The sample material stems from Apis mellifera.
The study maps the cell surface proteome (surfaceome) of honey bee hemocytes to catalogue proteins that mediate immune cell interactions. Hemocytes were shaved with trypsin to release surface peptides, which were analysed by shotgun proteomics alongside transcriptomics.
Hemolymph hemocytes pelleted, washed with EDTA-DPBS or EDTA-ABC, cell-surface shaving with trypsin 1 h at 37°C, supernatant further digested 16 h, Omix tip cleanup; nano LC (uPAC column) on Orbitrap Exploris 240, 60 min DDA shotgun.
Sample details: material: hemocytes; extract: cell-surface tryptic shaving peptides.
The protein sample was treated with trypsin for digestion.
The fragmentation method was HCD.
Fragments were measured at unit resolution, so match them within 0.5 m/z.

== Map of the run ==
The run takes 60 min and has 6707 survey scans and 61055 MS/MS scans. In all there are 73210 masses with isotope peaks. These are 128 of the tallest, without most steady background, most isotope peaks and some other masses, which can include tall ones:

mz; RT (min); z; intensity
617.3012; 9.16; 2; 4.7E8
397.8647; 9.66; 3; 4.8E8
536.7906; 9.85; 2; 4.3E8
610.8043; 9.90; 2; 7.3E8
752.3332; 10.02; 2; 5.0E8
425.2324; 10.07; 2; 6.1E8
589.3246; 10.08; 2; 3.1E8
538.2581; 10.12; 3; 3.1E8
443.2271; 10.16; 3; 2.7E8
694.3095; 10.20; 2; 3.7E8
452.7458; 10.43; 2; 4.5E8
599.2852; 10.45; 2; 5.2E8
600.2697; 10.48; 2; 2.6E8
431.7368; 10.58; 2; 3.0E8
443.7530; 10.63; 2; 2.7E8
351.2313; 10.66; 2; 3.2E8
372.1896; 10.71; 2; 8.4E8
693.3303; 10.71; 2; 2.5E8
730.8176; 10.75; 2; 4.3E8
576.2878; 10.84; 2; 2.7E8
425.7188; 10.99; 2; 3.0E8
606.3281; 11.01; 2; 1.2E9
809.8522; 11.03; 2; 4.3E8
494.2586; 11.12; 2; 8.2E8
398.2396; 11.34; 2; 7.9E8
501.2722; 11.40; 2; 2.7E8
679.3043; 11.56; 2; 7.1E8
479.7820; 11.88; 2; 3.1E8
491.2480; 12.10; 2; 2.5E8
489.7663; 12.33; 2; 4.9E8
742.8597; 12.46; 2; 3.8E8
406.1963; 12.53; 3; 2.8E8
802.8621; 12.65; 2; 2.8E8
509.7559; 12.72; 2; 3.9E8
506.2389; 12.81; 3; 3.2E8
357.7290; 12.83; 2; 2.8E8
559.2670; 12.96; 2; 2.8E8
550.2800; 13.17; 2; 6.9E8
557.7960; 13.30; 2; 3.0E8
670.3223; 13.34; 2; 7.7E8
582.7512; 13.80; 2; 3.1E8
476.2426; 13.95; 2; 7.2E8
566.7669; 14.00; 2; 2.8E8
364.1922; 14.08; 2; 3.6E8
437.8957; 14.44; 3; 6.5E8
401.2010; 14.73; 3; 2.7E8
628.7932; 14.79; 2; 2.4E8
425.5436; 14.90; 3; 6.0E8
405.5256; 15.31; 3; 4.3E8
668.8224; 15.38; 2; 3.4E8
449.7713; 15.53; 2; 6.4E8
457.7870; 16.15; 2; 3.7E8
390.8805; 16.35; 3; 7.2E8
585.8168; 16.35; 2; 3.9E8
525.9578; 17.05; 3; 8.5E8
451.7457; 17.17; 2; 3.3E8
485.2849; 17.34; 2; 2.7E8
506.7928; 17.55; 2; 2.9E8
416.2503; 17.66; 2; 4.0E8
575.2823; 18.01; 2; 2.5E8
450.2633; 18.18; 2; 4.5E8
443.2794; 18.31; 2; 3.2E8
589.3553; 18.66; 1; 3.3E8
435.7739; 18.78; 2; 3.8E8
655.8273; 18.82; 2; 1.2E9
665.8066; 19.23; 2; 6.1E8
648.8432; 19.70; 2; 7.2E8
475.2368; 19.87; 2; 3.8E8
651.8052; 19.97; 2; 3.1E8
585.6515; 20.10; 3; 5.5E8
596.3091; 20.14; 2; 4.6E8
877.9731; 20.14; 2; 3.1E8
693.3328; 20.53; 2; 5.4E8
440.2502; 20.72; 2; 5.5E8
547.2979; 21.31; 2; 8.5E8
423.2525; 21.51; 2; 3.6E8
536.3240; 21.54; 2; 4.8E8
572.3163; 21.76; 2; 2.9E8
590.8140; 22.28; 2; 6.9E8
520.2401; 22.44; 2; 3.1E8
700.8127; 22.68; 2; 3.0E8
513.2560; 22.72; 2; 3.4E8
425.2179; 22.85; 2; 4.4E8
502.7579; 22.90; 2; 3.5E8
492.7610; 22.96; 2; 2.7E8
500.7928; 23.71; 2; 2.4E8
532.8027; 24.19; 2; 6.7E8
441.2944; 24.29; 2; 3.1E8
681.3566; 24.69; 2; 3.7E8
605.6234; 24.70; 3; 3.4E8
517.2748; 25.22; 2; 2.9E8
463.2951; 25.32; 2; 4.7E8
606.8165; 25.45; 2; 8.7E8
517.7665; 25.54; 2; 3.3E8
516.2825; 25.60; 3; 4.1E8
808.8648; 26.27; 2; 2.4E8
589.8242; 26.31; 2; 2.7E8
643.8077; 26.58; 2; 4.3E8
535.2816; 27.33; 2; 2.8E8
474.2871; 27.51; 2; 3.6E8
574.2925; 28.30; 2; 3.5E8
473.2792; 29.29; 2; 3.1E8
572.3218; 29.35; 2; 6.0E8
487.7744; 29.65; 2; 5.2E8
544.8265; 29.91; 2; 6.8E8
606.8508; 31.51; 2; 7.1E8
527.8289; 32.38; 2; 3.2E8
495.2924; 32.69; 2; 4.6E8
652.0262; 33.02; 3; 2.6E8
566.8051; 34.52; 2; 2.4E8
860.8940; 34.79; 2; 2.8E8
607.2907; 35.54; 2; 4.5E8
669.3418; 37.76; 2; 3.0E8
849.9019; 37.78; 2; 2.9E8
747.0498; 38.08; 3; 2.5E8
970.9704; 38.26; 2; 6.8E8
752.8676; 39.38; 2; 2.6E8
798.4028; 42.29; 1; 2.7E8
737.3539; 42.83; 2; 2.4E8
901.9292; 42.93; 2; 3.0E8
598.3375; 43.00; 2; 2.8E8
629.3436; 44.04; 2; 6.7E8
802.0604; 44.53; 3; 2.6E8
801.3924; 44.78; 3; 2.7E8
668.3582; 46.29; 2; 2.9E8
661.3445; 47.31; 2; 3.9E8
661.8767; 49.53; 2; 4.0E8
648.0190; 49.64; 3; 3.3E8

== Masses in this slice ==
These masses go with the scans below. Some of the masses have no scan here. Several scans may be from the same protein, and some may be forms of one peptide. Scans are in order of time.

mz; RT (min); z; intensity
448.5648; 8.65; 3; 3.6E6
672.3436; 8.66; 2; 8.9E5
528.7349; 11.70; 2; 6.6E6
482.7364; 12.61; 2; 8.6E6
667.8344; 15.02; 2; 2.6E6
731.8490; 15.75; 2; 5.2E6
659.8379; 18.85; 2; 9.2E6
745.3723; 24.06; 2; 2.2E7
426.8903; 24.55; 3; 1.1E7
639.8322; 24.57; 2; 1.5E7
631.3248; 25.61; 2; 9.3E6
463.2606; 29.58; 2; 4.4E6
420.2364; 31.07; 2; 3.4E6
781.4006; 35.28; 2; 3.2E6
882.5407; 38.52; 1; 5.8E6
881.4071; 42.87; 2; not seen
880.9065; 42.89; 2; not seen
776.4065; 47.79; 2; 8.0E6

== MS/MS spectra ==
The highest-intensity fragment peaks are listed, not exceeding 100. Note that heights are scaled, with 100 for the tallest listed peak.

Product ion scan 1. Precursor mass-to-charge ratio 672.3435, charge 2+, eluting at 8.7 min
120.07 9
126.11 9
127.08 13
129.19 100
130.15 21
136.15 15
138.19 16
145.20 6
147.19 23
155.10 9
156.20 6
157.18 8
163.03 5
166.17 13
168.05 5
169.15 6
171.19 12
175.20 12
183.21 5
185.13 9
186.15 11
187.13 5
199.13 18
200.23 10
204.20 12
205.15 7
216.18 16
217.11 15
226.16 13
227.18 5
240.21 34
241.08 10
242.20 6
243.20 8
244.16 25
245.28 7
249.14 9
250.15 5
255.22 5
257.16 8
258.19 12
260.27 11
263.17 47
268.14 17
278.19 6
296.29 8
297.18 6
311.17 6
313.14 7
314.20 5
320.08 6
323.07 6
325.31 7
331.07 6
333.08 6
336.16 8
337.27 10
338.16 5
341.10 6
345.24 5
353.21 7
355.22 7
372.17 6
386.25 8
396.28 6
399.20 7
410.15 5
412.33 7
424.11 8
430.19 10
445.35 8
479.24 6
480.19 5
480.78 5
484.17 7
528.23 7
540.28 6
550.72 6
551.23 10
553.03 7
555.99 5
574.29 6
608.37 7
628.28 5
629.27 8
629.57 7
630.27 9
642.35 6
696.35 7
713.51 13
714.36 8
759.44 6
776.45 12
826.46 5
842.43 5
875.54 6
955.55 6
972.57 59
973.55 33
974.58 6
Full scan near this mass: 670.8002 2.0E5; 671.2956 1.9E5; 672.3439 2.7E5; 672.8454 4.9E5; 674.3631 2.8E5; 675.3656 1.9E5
Peak annotations: y(1) (147.19) | y(2) (260.27) | y(4) (445.35) | y(5) (574.29) | y(7) (776.45) | y(8) (875.54) | y(9) (972.57) | b(2) (244.16) | b(3) (372.17) | y(1)-H2O (129.19) | y(2)-NH3 (243.20) | y(7)-NH3 (759.44) | y(9)-NH3 (955.55) | b(2)-H2O (226.16) | b(3)-NH3 (355.22) | a(2) (216.18) | a(5) (540.28) | y(9) iso1 (973.55)
Peptide call: NEKPVSDENAIK
Match confidence: 0.99

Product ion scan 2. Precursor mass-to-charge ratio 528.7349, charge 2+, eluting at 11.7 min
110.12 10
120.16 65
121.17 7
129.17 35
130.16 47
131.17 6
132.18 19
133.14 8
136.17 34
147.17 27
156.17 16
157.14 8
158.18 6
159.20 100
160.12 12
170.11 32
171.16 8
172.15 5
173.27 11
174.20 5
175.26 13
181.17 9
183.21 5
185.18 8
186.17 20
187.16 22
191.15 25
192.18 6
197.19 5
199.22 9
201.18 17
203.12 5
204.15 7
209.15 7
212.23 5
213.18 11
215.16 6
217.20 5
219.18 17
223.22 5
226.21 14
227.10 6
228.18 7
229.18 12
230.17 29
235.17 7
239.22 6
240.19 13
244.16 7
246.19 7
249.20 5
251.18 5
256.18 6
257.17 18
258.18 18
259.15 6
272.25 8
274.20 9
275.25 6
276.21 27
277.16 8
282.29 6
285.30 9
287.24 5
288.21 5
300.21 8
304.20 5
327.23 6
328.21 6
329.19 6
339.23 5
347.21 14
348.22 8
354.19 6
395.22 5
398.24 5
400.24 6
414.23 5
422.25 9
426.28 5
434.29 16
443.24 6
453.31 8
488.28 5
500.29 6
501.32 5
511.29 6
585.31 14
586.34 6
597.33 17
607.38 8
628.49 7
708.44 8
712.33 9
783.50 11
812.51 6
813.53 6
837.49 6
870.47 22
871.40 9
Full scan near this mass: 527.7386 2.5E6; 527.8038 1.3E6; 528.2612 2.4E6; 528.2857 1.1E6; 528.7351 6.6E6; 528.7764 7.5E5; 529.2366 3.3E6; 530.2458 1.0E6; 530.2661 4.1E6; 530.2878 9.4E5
Peak annotations: y(1) (147.17) | y(2) (276.21) | y(3) (347.21) | y(4) (434.29) | y(5) (597.33) | y(6) (712.33) | y(7) (783.50) | y(8) (870.47) | b(2) (274.20) | y(1)-H2O (129.17) | y(1)-NH3 (130.16) | b(2)-H2O (256.18) | b(3)-H2O (327.23) | a(2) (246.19) | imm(Y) (136.17) | y(8) iso1 (871.40)
Peptide call: WSADYSAEK
Match confidence: 0.99

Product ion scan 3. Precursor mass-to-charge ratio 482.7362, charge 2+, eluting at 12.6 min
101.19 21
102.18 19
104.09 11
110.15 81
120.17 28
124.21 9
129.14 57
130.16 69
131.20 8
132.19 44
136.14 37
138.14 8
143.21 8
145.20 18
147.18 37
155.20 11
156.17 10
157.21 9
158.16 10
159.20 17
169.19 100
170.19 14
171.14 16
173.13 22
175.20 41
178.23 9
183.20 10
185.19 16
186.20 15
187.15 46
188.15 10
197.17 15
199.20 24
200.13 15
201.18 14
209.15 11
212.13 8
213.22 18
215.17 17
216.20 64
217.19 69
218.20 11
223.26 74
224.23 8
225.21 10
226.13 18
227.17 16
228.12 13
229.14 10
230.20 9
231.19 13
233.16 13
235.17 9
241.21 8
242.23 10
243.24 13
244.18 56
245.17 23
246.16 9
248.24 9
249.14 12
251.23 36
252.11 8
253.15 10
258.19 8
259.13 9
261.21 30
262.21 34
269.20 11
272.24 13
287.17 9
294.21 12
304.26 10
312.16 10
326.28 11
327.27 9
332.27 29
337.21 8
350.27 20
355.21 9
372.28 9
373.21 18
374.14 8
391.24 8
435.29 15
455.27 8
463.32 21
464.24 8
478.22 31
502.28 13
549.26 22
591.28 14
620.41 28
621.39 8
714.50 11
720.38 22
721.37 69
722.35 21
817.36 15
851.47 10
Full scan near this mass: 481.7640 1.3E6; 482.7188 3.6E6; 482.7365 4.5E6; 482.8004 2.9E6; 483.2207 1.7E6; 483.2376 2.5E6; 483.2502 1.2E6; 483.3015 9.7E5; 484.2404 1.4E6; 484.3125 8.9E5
Peak annotations: y(1) (147.18) | y(2) (262.21) | y(3) (391.24) | y(4) (478.22) | y(5) (591.28) | y(6) (720.38) | y(7) (851.47) | y(1)-H2O (129.14) | a(2) (217.19) | imm(M) (104.09)
Peptide call: LMEISEDK
Match confidence: 0.98

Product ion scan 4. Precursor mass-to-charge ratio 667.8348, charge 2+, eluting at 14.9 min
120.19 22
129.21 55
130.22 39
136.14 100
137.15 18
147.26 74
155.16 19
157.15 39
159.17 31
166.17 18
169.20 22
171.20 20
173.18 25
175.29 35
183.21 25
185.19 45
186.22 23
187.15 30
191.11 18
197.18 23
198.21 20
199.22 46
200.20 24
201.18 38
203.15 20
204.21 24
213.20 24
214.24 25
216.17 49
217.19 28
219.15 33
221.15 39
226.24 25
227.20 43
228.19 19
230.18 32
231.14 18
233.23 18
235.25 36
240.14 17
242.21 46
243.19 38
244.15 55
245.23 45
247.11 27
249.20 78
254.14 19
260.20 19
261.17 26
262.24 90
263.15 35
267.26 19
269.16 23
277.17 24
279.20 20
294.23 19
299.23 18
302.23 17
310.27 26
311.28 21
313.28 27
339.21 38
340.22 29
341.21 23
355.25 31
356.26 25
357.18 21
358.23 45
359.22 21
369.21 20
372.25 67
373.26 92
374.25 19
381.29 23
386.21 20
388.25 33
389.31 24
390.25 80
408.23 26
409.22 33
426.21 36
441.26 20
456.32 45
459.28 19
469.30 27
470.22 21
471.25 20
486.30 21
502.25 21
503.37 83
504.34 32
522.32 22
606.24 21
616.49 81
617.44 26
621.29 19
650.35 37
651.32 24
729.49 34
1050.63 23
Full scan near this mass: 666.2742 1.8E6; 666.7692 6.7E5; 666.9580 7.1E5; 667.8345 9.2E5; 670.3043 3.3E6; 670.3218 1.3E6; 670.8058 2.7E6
Peak annotations: y(1) (147.26) | y(2) (262.24) | y(3) (390.25) | y(4) (503.37) | y(5) (616.49) | y(6) (729.49) | b(2) (249.20) | b(5) (606.24) | y(1)-H2O (129.21) | a(1) (120.19) | a(2) (221.15) | y(4)-NH3 or y(8)²⁺ (486.30) | y(4) iso1 (504.34) | y(5) iso1 (617.44)
Peptide call: M(ox)TDNQILIQDK
Match confidence: 0.99

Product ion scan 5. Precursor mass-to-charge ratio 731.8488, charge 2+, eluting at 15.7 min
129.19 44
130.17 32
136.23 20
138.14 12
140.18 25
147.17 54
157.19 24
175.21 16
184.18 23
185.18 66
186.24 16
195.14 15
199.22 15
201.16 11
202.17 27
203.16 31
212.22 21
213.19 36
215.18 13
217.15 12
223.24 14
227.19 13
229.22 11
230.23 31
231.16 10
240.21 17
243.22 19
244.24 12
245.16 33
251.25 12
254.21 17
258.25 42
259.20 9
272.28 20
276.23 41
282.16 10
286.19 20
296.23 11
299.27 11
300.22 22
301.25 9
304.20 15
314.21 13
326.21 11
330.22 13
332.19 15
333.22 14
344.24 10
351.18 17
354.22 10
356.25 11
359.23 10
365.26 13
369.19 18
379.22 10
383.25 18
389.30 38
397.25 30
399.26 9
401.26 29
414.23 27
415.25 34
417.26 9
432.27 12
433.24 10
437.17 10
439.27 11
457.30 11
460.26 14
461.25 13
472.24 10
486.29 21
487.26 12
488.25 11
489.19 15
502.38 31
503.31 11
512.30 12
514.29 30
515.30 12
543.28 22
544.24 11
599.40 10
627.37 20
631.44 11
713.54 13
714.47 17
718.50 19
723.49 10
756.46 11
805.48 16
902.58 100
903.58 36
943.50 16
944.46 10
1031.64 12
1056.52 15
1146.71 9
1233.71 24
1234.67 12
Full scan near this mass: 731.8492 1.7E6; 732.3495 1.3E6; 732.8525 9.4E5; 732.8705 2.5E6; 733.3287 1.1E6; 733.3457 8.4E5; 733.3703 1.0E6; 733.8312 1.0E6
Peak annotations: y(1) (147.17) | y(2) (276.23) | y(3) (389.30) | y(4) (502.38) | y(5) (631.44) | y(6) (718.50) | y(7) (805.48) | y(8) (902.58) | y(9) (1031.64) | y(10) (1146.71) | y(11) (1233.71) | b(2) (230.23) | b(4) (432.27) | y(1)-H2O (129.19) | y(2)-H2O (258.25) | b(2)-H2O (212.22) | b(2)-NH3 (213.19) | b(3)-H2O (299.27) | b(3)-NH3 (300.22) | b(4)-H2O (414.23) | b(4)-NH3 (415.25) | b(5)-H2O (543.28) | b(9)-H2O (943.50) | b(10)-H2O (1056.52) | a(2) (202.17) | y(4) iso1 (503.31) | y(8) iso1 (903.58) | y(11) iso1 (1234.67)
Peptide call: QTSDEPSSELLEK
Match confidence: 0.99

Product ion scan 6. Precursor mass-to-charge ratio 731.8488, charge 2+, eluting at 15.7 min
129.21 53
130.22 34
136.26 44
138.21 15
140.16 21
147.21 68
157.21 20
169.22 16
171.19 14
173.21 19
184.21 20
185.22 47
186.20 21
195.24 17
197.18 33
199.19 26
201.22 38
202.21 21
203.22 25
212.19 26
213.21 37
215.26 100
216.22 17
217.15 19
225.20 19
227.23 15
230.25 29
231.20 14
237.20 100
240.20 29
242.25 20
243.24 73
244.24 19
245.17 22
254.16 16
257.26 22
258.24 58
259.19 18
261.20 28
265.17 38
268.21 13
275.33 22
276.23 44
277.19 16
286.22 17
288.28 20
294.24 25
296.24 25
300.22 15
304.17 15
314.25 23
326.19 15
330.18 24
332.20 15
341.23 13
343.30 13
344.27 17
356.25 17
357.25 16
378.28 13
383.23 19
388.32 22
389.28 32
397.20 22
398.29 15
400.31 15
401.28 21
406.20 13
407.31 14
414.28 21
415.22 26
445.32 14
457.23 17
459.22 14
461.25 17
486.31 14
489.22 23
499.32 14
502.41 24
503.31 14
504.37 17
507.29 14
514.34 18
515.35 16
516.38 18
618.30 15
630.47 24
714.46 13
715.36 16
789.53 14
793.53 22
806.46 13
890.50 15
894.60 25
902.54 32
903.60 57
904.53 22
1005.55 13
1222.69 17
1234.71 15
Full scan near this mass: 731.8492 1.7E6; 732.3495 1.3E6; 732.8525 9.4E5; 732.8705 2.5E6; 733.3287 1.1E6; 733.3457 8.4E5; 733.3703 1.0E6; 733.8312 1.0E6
Same precursor as scan 5 and at about the same time. Shared peaks include scan 5's b(2), y(1), y(2), y(3), y(4) and y(8).
Peak annotations: y(1) (147.21) | y(2) (276.23) | y(3) (389.28) | y(4) (502.41) | y(8) (902.54) | y(9)²⁺ (516.38) | b(2) (230.25) | y(1)-H2O (129.21) | y(2)-H2O (258.24) | b(2)-H2O (212.19) | b(2)-NH3 (213.21) | b(3)-NH3 (300.22) | b(4)-H2O (414.28) | b(4)-NH3 (415.22)
Peptide call: QTSDEPSSELLEK
Match confidence: 0.99

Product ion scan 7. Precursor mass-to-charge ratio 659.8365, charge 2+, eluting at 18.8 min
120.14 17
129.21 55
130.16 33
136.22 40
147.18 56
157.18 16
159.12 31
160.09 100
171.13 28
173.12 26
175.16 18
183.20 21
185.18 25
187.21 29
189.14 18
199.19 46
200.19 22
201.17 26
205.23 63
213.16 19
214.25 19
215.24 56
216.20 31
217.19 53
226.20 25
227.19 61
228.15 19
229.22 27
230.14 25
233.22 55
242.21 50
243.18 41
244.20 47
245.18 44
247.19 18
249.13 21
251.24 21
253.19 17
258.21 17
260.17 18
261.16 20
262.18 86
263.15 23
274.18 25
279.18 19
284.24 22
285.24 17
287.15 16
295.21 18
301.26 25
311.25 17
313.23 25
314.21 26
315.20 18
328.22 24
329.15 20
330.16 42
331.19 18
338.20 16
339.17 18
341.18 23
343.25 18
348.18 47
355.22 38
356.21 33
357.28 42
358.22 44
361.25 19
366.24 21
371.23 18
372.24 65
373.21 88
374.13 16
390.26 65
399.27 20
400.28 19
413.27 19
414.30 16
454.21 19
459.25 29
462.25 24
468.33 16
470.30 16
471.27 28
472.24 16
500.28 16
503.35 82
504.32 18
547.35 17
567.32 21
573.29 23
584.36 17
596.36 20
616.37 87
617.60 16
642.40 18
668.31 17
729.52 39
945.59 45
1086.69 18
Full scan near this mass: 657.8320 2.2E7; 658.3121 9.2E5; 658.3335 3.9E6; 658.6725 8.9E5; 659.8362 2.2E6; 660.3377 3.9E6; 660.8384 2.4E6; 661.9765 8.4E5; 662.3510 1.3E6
Relative to scan 4, the neutral mass is about 16.00 Da lighter. Recurring here: scan 4's y(1), y(2), y(3), y(4), y(5) and y(6). Shifted by that mass: scan 4's b(2) to 233.22.
Peak annotations: y(1) (147.18) | y(2) (262.18) | y(3) (390.26) | y(4) (503.35) | y(5) (616.37) | y(6) (729.52) | y(9) (1086.69) | b(2) (233.22) | b(3) (348.18) | b(4) (462.25) | y(1)-H2O (129.21) | b(3)-H2O (330.16) | b(5)-NH3 (573.29) | a(2) (205.23) | y(4) iso1 (504.32)
Peptide call: MTDNQILIQDK
Match confidence: 0.99

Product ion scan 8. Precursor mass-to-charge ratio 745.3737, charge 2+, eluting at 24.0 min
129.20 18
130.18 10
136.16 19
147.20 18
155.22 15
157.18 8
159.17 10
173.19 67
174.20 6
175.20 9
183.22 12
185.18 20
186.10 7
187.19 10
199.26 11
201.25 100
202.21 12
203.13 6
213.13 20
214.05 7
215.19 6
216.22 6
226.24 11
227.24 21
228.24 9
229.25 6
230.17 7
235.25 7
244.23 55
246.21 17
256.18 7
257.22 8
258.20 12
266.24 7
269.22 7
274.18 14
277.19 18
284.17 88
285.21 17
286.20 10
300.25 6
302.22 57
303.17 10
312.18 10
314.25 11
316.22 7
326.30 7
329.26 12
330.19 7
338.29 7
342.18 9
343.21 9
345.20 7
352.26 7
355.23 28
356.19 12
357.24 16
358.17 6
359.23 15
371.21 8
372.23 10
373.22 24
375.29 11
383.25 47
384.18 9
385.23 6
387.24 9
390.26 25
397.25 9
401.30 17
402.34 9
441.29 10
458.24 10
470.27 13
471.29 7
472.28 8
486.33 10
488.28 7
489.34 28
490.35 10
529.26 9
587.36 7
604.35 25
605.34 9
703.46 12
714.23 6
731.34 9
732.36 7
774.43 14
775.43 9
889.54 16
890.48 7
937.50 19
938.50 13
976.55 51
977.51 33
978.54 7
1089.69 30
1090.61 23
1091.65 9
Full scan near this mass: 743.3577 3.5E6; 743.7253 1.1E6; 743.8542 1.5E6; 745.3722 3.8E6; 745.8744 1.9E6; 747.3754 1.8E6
Peak annotations: y(1) (147.20) | y(2) (246.21) | y(3) (375.29) | y(4) (489.34) | y(5) (604.35) | y(6) (703.46) | y(7) (774.43) | y(8) (889.54) | y(9) (976.55) | y(10) (1089.69) | b(2) (201.25) | b(3) (302.22) | b(4) (401.30) | y(1)-H2O (129.20) | y(4)-NH3 (472.28) | y(5)-NH3 (587.36) | b(2)-H2O (183.22) | b(3)-H2O (284.17) | b(4)-H2O (383.25) | a(2) (173.19) | a(3) (274.18) | a(4) (373.22) | a(5) (486.33) | b(4)-H2O iso1 (384.18) | y(4) iso1 (490.35) | y(5) iso1 (605.34) | y(8) iso1 (890.48) | y(9) iso1 (977.51) | y(10) iso1 (1090.61)
Peptide call: AETVISDAVDNEVK
Match confidence: 0.99

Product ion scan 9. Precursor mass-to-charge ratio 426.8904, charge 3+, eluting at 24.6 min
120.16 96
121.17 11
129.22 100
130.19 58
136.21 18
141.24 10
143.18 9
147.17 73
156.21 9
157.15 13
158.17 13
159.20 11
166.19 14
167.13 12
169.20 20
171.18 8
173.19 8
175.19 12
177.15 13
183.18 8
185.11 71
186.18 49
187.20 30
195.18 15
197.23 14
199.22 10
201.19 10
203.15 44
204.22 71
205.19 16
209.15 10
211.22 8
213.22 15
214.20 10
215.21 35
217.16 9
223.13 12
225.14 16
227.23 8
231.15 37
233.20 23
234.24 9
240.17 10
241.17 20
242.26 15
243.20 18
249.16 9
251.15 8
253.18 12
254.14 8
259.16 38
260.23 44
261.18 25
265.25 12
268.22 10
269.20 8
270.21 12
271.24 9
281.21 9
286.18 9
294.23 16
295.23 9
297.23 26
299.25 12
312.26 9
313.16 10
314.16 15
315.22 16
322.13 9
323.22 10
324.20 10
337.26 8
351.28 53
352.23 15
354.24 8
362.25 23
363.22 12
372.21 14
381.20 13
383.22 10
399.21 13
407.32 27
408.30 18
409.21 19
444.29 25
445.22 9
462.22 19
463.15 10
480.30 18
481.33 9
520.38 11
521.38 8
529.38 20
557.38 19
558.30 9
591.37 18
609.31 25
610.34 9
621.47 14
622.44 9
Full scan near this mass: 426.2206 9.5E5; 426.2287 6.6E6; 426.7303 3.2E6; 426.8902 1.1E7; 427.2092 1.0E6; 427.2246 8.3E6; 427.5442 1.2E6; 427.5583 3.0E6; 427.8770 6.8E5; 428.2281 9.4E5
Peak annotations: y(1) (147.17) | y(2) (204.22) | y(3) (351.28) | y(4) (480.30) | y(5) (609.31) | b(3) (315.22) | b(4) (444.29) | b(5) (557.38) | y(1)-H2O (129.22) | imm(F) (120.16) | y(3) iso1 (352.23) | b(4) iso1 (445.22) | b(5) iso1 (558.30) | y(5) iso1 (610.34)
Peptide call: GKEEILEEFGK
Match confidence: 0.90

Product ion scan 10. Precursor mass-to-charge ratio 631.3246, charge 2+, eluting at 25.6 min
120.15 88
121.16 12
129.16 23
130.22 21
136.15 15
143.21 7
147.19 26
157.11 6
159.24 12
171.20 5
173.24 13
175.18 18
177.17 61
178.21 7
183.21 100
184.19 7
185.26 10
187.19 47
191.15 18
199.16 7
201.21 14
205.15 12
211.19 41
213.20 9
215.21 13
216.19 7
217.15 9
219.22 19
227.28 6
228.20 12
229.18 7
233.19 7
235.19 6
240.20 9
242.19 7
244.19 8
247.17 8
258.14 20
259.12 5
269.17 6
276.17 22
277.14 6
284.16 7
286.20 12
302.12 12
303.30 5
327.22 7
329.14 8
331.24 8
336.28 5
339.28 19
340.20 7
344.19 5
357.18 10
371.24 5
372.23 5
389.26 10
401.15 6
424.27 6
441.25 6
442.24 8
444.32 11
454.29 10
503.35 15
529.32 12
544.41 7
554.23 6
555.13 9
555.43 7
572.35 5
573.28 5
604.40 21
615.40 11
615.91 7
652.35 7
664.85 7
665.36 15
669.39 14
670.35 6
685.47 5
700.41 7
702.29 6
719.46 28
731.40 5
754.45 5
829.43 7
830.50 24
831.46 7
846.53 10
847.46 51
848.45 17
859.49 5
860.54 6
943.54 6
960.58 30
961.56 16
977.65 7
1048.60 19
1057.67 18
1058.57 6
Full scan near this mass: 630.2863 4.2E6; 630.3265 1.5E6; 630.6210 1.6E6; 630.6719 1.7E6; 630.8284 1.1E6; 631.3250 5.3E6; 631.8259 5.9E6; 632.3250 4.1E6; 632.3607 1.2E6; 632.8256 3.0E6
Peak annotations: y(1) (147.19) | y(2) (276.17) | y(3) (389.26) | y(4) (503.35) | y(5) (604.40) | y(6) (719.46) | y(7) (847.46) | y(7)²⁺ (424.27) | y(8) (960.58) | y(9) (1057.67) | y(9)²⁺ (529.32) | b(2) (205.15) | b(3) (302.12) | y(1)-H2O (129.16) | y(7)-H2O (829.43) | y(7)-NH3 (830.50) | y(8)-NH3 (943.54) | b(2)-H2O (187.19) | b(3)-H2O (284.16) | a(2) (177.17) | a(7) (731.40) | imm(F) (120.15) | y(7)-NH3 iso1 (831.46) | y(7) iso1 (848.45) | y(8) iso1 (961.56) | y(9) iso1 (1058.57)
Peptide call: GFPLQDTNIEK
Match confidence: 0.99

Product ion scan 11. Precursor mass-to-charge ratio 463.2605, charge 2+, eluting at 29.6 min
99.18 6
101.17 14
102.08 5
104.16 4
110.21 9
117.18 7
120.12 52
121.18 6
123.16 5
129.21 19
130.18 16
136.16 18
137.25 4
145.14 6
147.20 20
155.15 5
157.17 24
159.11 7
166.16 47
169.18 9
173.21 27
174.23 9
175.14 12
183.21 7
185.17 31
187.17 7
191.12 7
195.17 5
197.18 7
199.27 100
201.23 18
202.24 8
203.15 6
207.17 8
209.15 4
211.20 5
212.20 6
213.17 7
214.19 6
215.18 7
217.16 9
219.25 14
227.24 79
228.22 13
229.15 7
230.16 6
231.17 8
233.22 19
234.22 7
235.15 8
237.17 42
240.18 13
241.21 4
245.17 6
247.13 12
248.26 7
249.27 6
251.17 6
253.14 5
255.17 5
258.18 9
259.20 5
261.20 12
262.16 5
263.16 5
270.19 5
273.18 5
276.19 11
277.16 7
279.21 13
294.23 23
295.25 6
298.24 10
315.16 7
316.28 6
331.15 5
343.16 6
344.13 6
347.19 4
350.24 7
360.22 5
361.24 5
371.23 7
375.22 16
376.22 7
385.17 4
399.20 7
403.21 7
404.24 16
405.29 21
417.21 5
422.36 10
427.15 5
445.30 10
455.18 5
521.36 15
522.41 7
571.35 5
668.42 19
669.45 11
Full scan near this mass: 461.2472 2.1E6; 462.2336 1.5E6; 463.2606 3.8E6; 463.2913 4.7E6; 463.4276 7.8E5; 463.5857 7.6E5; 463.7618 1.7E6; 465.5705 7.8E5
Peak annotations: y(1) (147.20) | y(2) (294.23) | y(3) (422.36) | y(4) (521.36) | y(4)²⁺ (261.20) | y(5) (668.42) | b(2) (145.14) | b(3) (258.18) | b(4) (405.29) | y(1)-H2O (129.21) | y(2)-H2O (276.19) | y(3)-H2O (404.24) | b(3)-H2O (240.18) | a(2) (117.18) | imm(F) (120.12) | y(4) iso1 (522.41) | y(5) iso1 (669.45)
Peptide call: GSIFVQFK
Match confidence: 0.85

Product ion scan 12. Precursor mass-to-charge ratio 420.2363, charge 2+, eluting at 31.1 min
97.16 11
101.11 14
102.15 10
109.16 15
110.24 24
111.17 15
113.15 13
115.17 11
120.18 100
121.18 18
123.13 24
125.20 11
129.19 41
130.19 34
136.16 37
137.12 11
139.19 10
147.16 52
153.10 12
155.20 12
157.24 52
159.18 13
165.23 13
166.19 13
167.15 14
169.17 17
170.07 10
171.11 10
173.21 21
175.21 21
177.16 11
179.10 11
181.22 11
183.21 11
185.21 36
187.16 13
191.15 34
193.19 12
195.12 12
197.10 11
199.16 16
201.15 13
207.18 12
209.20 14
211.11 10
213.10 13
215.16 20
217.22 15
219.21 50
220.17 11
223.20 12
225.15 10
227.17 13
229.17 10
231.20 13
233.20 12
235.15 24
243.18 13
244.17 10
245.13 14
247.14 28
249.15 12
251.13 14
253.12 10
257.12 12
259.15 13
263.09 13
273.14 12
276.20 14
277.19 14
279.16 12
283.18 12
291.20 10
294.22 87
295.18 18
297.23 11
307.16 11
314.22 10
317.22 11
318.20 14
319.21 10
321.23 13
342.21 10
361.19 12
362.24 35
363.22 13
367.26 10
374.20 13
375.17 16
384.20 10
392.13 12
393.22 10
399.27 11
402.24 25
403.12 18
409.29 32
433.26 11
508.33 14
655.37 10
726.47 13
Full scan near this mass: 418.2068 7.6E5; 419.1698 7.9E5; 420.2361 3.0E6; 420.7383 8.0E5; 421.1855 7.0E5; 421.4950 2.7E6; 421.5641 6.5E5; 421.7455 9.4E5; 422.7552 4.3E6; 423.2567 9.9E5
Peak annotations: y(1) (147.16) | y(2) (294.22) | y(3) (409.29) | y(4) (508.33) | y(5) (655.37) | y(6) (726.47) | b(2) (185.21) | y(1)-H2O (129.19) | b(2)-H2O (167.15) | b(3)-H2O (314.22) | a(2) (157.24) | imm(F) (120.18)
Peptide call: IAFVDFK
Match confidence: 0.99

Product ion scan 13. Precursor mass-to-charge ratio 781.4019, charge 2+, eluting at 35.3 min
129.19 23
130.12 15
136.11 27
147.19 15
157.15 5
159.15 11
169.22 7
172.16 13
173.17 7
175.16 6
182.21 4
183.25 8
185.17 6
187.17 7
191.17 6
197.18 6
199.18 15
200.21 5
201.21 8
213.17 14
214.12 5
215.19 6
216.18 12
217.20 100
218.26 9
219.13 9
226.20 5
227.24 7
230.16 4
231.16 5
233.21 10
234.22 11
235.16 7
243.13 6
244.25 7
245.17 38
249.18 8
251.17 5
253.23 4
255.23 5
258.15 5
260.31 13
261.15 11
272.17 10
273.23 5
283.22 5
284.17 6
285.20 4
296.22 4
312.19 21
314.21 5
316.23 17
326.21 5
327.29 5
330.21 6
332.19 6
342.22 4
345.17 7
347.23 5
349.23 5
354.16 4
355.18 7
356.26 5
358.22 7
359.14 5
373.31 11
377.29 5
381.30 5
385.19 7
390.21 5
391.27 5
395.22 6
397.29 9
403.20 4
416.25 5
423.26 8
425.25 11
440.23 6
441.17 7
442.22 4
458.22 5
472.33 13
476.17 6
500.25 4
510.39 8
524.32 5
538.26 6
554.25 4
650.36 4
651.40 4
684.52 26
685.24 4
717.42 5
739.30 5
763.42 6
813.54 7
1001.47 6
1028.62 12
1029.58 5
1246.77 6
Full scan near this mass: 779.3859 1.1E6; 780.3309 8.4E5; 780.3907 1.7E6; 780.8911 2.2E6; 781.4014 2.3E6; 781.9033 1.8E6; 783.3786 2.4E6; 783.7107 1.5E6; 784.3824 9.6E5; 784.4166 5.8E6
Peak annotations: y(1) (147.19) | y(2) (260.31) | y(3) (373.31) | y(4) (472.33) | y(6) (684.52) | y(7) (813.54) | y(9) (1028.62) | y(11) (1246.77) | b(2) (245.17) | b(3) (316.23) | b(4) (403.20) | y(1)-H2O (129.19) | b(2)-H2O (227.24) | b(4)-H2O (385.19) | a(2) (217.20) | y(9) iso1 (1029.58)
Peptide call: MLASMSQEPDVILK
Match confidence: 0.99

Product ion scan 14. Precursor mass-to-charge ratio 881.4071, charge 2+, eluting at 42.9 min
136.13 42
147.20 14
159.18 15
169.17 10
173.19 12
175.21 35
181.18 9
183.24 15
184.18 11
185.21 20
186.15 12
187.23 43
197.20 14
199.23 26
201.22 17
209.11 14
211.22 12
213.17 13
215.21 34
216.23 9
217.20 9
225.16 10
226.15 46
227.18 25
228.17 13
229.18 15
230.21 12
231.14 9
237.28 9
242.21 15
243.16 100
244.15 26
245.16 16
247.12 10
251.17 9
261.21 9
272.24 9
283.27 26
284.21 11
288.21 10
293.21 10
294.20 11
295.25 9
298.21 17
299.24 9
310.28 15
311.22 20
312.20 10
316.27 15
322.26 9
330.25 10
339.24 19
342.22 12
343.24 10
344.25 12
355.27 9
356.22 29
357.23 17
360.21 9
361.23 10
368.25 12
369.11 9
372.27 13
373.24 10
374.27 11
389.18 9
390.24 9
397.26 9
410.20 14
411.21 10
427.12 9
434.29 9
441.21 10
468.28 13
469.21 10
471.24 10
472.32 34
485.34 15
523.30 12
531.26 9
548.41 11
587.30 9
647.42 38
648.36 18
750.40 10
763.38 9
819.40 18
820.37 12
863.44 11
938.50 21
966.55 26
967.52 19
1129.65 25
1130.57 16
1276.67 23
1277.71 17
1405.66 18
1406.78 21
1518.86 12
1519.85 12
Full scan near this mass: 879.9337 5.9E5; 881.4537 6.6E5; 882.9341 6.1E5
Peak annotations: y(1) (175.21) | y(3) (434.29) | y(4) (548.41) | y(5) (647.42) | y(7) (819.40) | y(8) (966.55) | y(9) (1129.65) | y(10) (1276.67) | y(11) (1405.66) | y(12) (1518.86) | b(2) (243.16) | b(3) (356.22) | b(4) (485.34) | b(2)-H2O (225.16) | b(2)-NH3 (226.15) | b(3)-NH3 (339.24) | b(4)-NH3 (468.28) | a(2) (215.21) | imm(Y) (136.13) | y(5) iso1 (648.36) | y(7) iso1 (820.37) | y(8) iso1 (967.52) | y(9) iso1 (1130.57) | y(10) iso1 (1277.71) | y(12) iso1 (1519.85)
Peptide call: NQIEFYFGDVNMQR as its M+1 isotope
Match confidence: 0.99

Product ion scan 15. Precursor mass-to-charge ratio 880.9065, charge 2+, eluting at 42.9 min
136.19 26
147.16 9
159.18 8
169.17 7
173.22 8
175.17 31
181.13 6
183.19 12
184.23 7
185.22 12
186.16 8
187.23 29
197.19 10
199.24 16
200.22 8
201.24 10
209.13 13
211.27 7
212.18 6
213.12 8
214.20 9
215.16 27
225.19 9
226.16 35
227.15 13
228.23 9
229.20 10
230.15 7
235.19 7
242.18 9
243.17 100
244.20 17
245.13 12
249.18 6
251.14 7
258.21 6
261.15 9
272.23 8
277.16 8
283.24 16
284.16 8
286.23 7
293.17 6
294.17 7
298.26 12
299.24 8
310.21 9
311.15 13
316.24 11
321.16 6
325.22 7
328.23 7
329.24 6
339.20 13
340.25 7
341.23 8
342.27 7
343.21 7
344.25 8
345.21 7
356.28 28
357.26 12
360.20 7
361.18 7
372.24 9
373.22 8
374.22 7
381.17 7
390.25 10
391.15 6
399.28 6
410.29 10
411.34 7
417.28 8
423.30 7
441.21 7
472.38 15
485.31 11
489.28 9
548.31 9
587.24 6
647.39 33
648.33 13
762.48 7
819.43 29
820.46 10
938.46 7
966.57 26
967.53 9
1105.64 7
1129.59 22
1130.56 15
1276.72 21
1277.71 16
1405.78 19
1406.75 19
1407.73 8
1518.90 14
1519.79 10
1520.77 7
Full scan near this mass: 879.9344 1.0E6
Peak annotations: y(1) (175.17) | y(4) (548.31) | y(5) (647.39) | y(6) (762.48) | y(7) (819.43) | y(7)²⁺ (410.29) | y(8) (966.57) | y(9) (1129.59) | y(10) (1276.72) | y(11) (1405.78) | y(12) (1518.90) | b(2) (243.17) | b(3) (356.28) | b(4) (485.31) | y(2)-NH3 (286.23) | y(3)-NH3 (417.28) | b(2)-H2O (225.19) | b(2)-NH3 (226.16) | b(3)-NH3 (339.20) | a(2) (215.16) | a(3) (328.23) | imm(Y) (136.19) | y(5) iso1 (648.33) | y(7) iso1 (820.46) | y(8) iso1 (967.53) | y(9) iso1 (1130.56) | y(10) iso1 (1277.71) | y(11) iso1 (1406.75) | y(12) iso1 (1519.79)
Peptide call: NQIEFYFGDVNMQR
Match confidence: 0.99

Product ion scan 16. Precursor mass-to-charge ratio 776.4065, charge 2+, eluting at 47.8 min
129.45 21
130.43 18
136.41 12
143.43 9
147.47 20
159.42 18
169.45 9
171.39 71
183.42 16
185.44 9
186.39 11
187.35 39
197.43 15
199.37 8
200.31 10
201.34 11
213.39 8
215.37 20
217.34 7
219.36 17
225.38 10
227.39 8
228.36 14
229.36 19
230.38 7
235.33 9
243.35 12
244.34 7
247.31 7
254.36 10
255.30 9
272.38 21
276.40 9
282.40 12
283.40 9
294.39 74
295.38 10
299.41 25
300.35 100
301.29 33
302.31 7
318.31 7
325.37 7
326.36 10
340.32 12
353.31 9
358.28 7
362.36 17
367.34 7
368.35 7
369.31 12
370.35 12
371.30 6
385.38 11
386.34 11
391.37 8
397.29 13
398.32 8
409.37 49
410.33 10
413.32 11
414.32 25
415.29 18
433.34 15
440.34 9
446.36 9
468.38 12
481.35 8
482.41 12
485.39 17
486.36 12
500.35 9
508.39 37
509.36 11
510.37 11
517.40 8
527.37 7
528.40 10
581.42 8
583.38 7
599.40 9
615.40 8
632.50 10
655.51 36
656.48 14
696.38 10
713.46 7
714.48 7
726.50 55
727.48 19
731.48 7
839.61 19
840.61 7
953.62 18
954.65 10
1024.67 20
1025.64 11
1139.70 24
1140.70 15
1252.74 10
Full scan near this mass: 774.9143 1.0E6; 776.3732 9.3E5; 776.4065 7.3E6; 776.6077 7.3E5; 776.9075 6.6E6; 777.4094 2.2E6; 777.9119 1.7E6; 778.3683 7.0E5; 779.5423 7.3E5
Compared with scan 12, this peptide measures about 712.34 Da heavier. Recurring here: scan 12's y(2), y(3), y(4), y(5) and y(6).
Peak annotations: y(2) (294.39) | y(3) (409.37) | y(4) (508.39) | y(5) (655.51) | y(6) (726.50) | y(7) (839.61) | y(8) (953.62) | y(9) (1024.67) | y(10) (1139.70) | y(11) (1252.74) | b(2) (171.39) | b(3) (300.35) | b(4) (413.32) | b(5) (528.40) | b(6) (599.40) | b(7) (713.46) | y(2)-H2O (276.40) | y(3)-H2O (391.37) | b(5)-H2O (510.37) | b(6)-H2O (581.42) | a(3) (272.38) | a(4) (385.38) | a(5) (500.35) | y(3) iso1 (410.33) | y(4) iso1 (509.36) | y(5) iso1 (656.48) | y(6) iso1 (727.48) | y(7) iso1 (840.61) | y(8) iso1 (954.65) | y(9) iso1 (1025.64) | y(10) iso1 (1140.70)
Peptide call: LGELDANIAFVDFK
Match confidence: 0.99

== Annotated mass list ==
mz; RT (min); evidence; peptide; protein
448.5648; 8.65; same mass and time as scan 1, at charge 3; NEKPVSDENAIK; La protein homolog (A0A7M7R780)
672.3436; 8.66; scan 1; NEKPVSDENAIK; La protein homolog (A0A7M7R780)
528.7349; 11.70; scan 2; WSADYSAEK; La protein homolog (A0A7M7R780)
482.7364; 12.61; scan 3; LMEISEDK; La protein homolog (A0A7M7R780)
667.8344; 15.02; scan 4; M(ox)TDNQILIQDK; La protein homolog (A0A7M7R780)
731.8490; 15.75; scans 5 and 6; QTSDEPSSELLEK; La protein homolog (A0A7M7R780)
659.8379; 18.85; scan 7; MTDNQILIQDK; La protein homolog (A0A7M7R780)
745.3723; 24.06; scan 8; AETVISDAVDNEVK; La protein homolog (A0A7M7R780)
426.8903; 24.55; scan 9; GKEEILEEFGK; Heterogeneous nuclear ribonucleoprotein Q isoform X1 (A0A7M7L8S5)
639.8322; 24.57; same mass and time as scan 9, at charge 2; GKEEILEEFGK; Heterogeneous nuclear ribonucleoprotein Q isoform X1 (A0A7M7L8S5)
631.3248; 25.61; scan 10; GFPLQDTNIEK; La protein homolog (A0A7M7R780)
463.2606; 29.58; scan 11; GSIFVQFK; La protein homolog (A0A7M7R780)
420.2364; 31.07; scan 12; IAFVDFK; La protein homolog (A0A7M7R780)
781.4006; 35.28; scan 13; MLASMSQEPDVILK; La protein homolog (A0A7M7R780)
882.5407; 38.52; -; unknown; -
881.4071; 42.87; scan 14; NQIEFYFGDVNMQR as its M+1 isotope; La protein homolog (A0A7M7R780)
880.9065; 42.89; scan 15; NQIEFYFGDVNMQR; La protein homolog (A0A7M7R780)
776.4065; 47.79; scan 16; LGELDANIAFVDFK; La protein homolog (A0A7M7R780)

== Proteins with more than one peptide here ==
- Scans 1, 2, 3, 4, 5, 6, 7, 8, 10, 11, 12, 13, 14, 15 and 16: 12 peptides of La protein homolog (411833, A0A7M7R780). These scans cover residues 10-48, 51-64, 89-102, 109-116, 147-157, 187-194, 219-227, 293-306 and 329-339 of its 404 residues.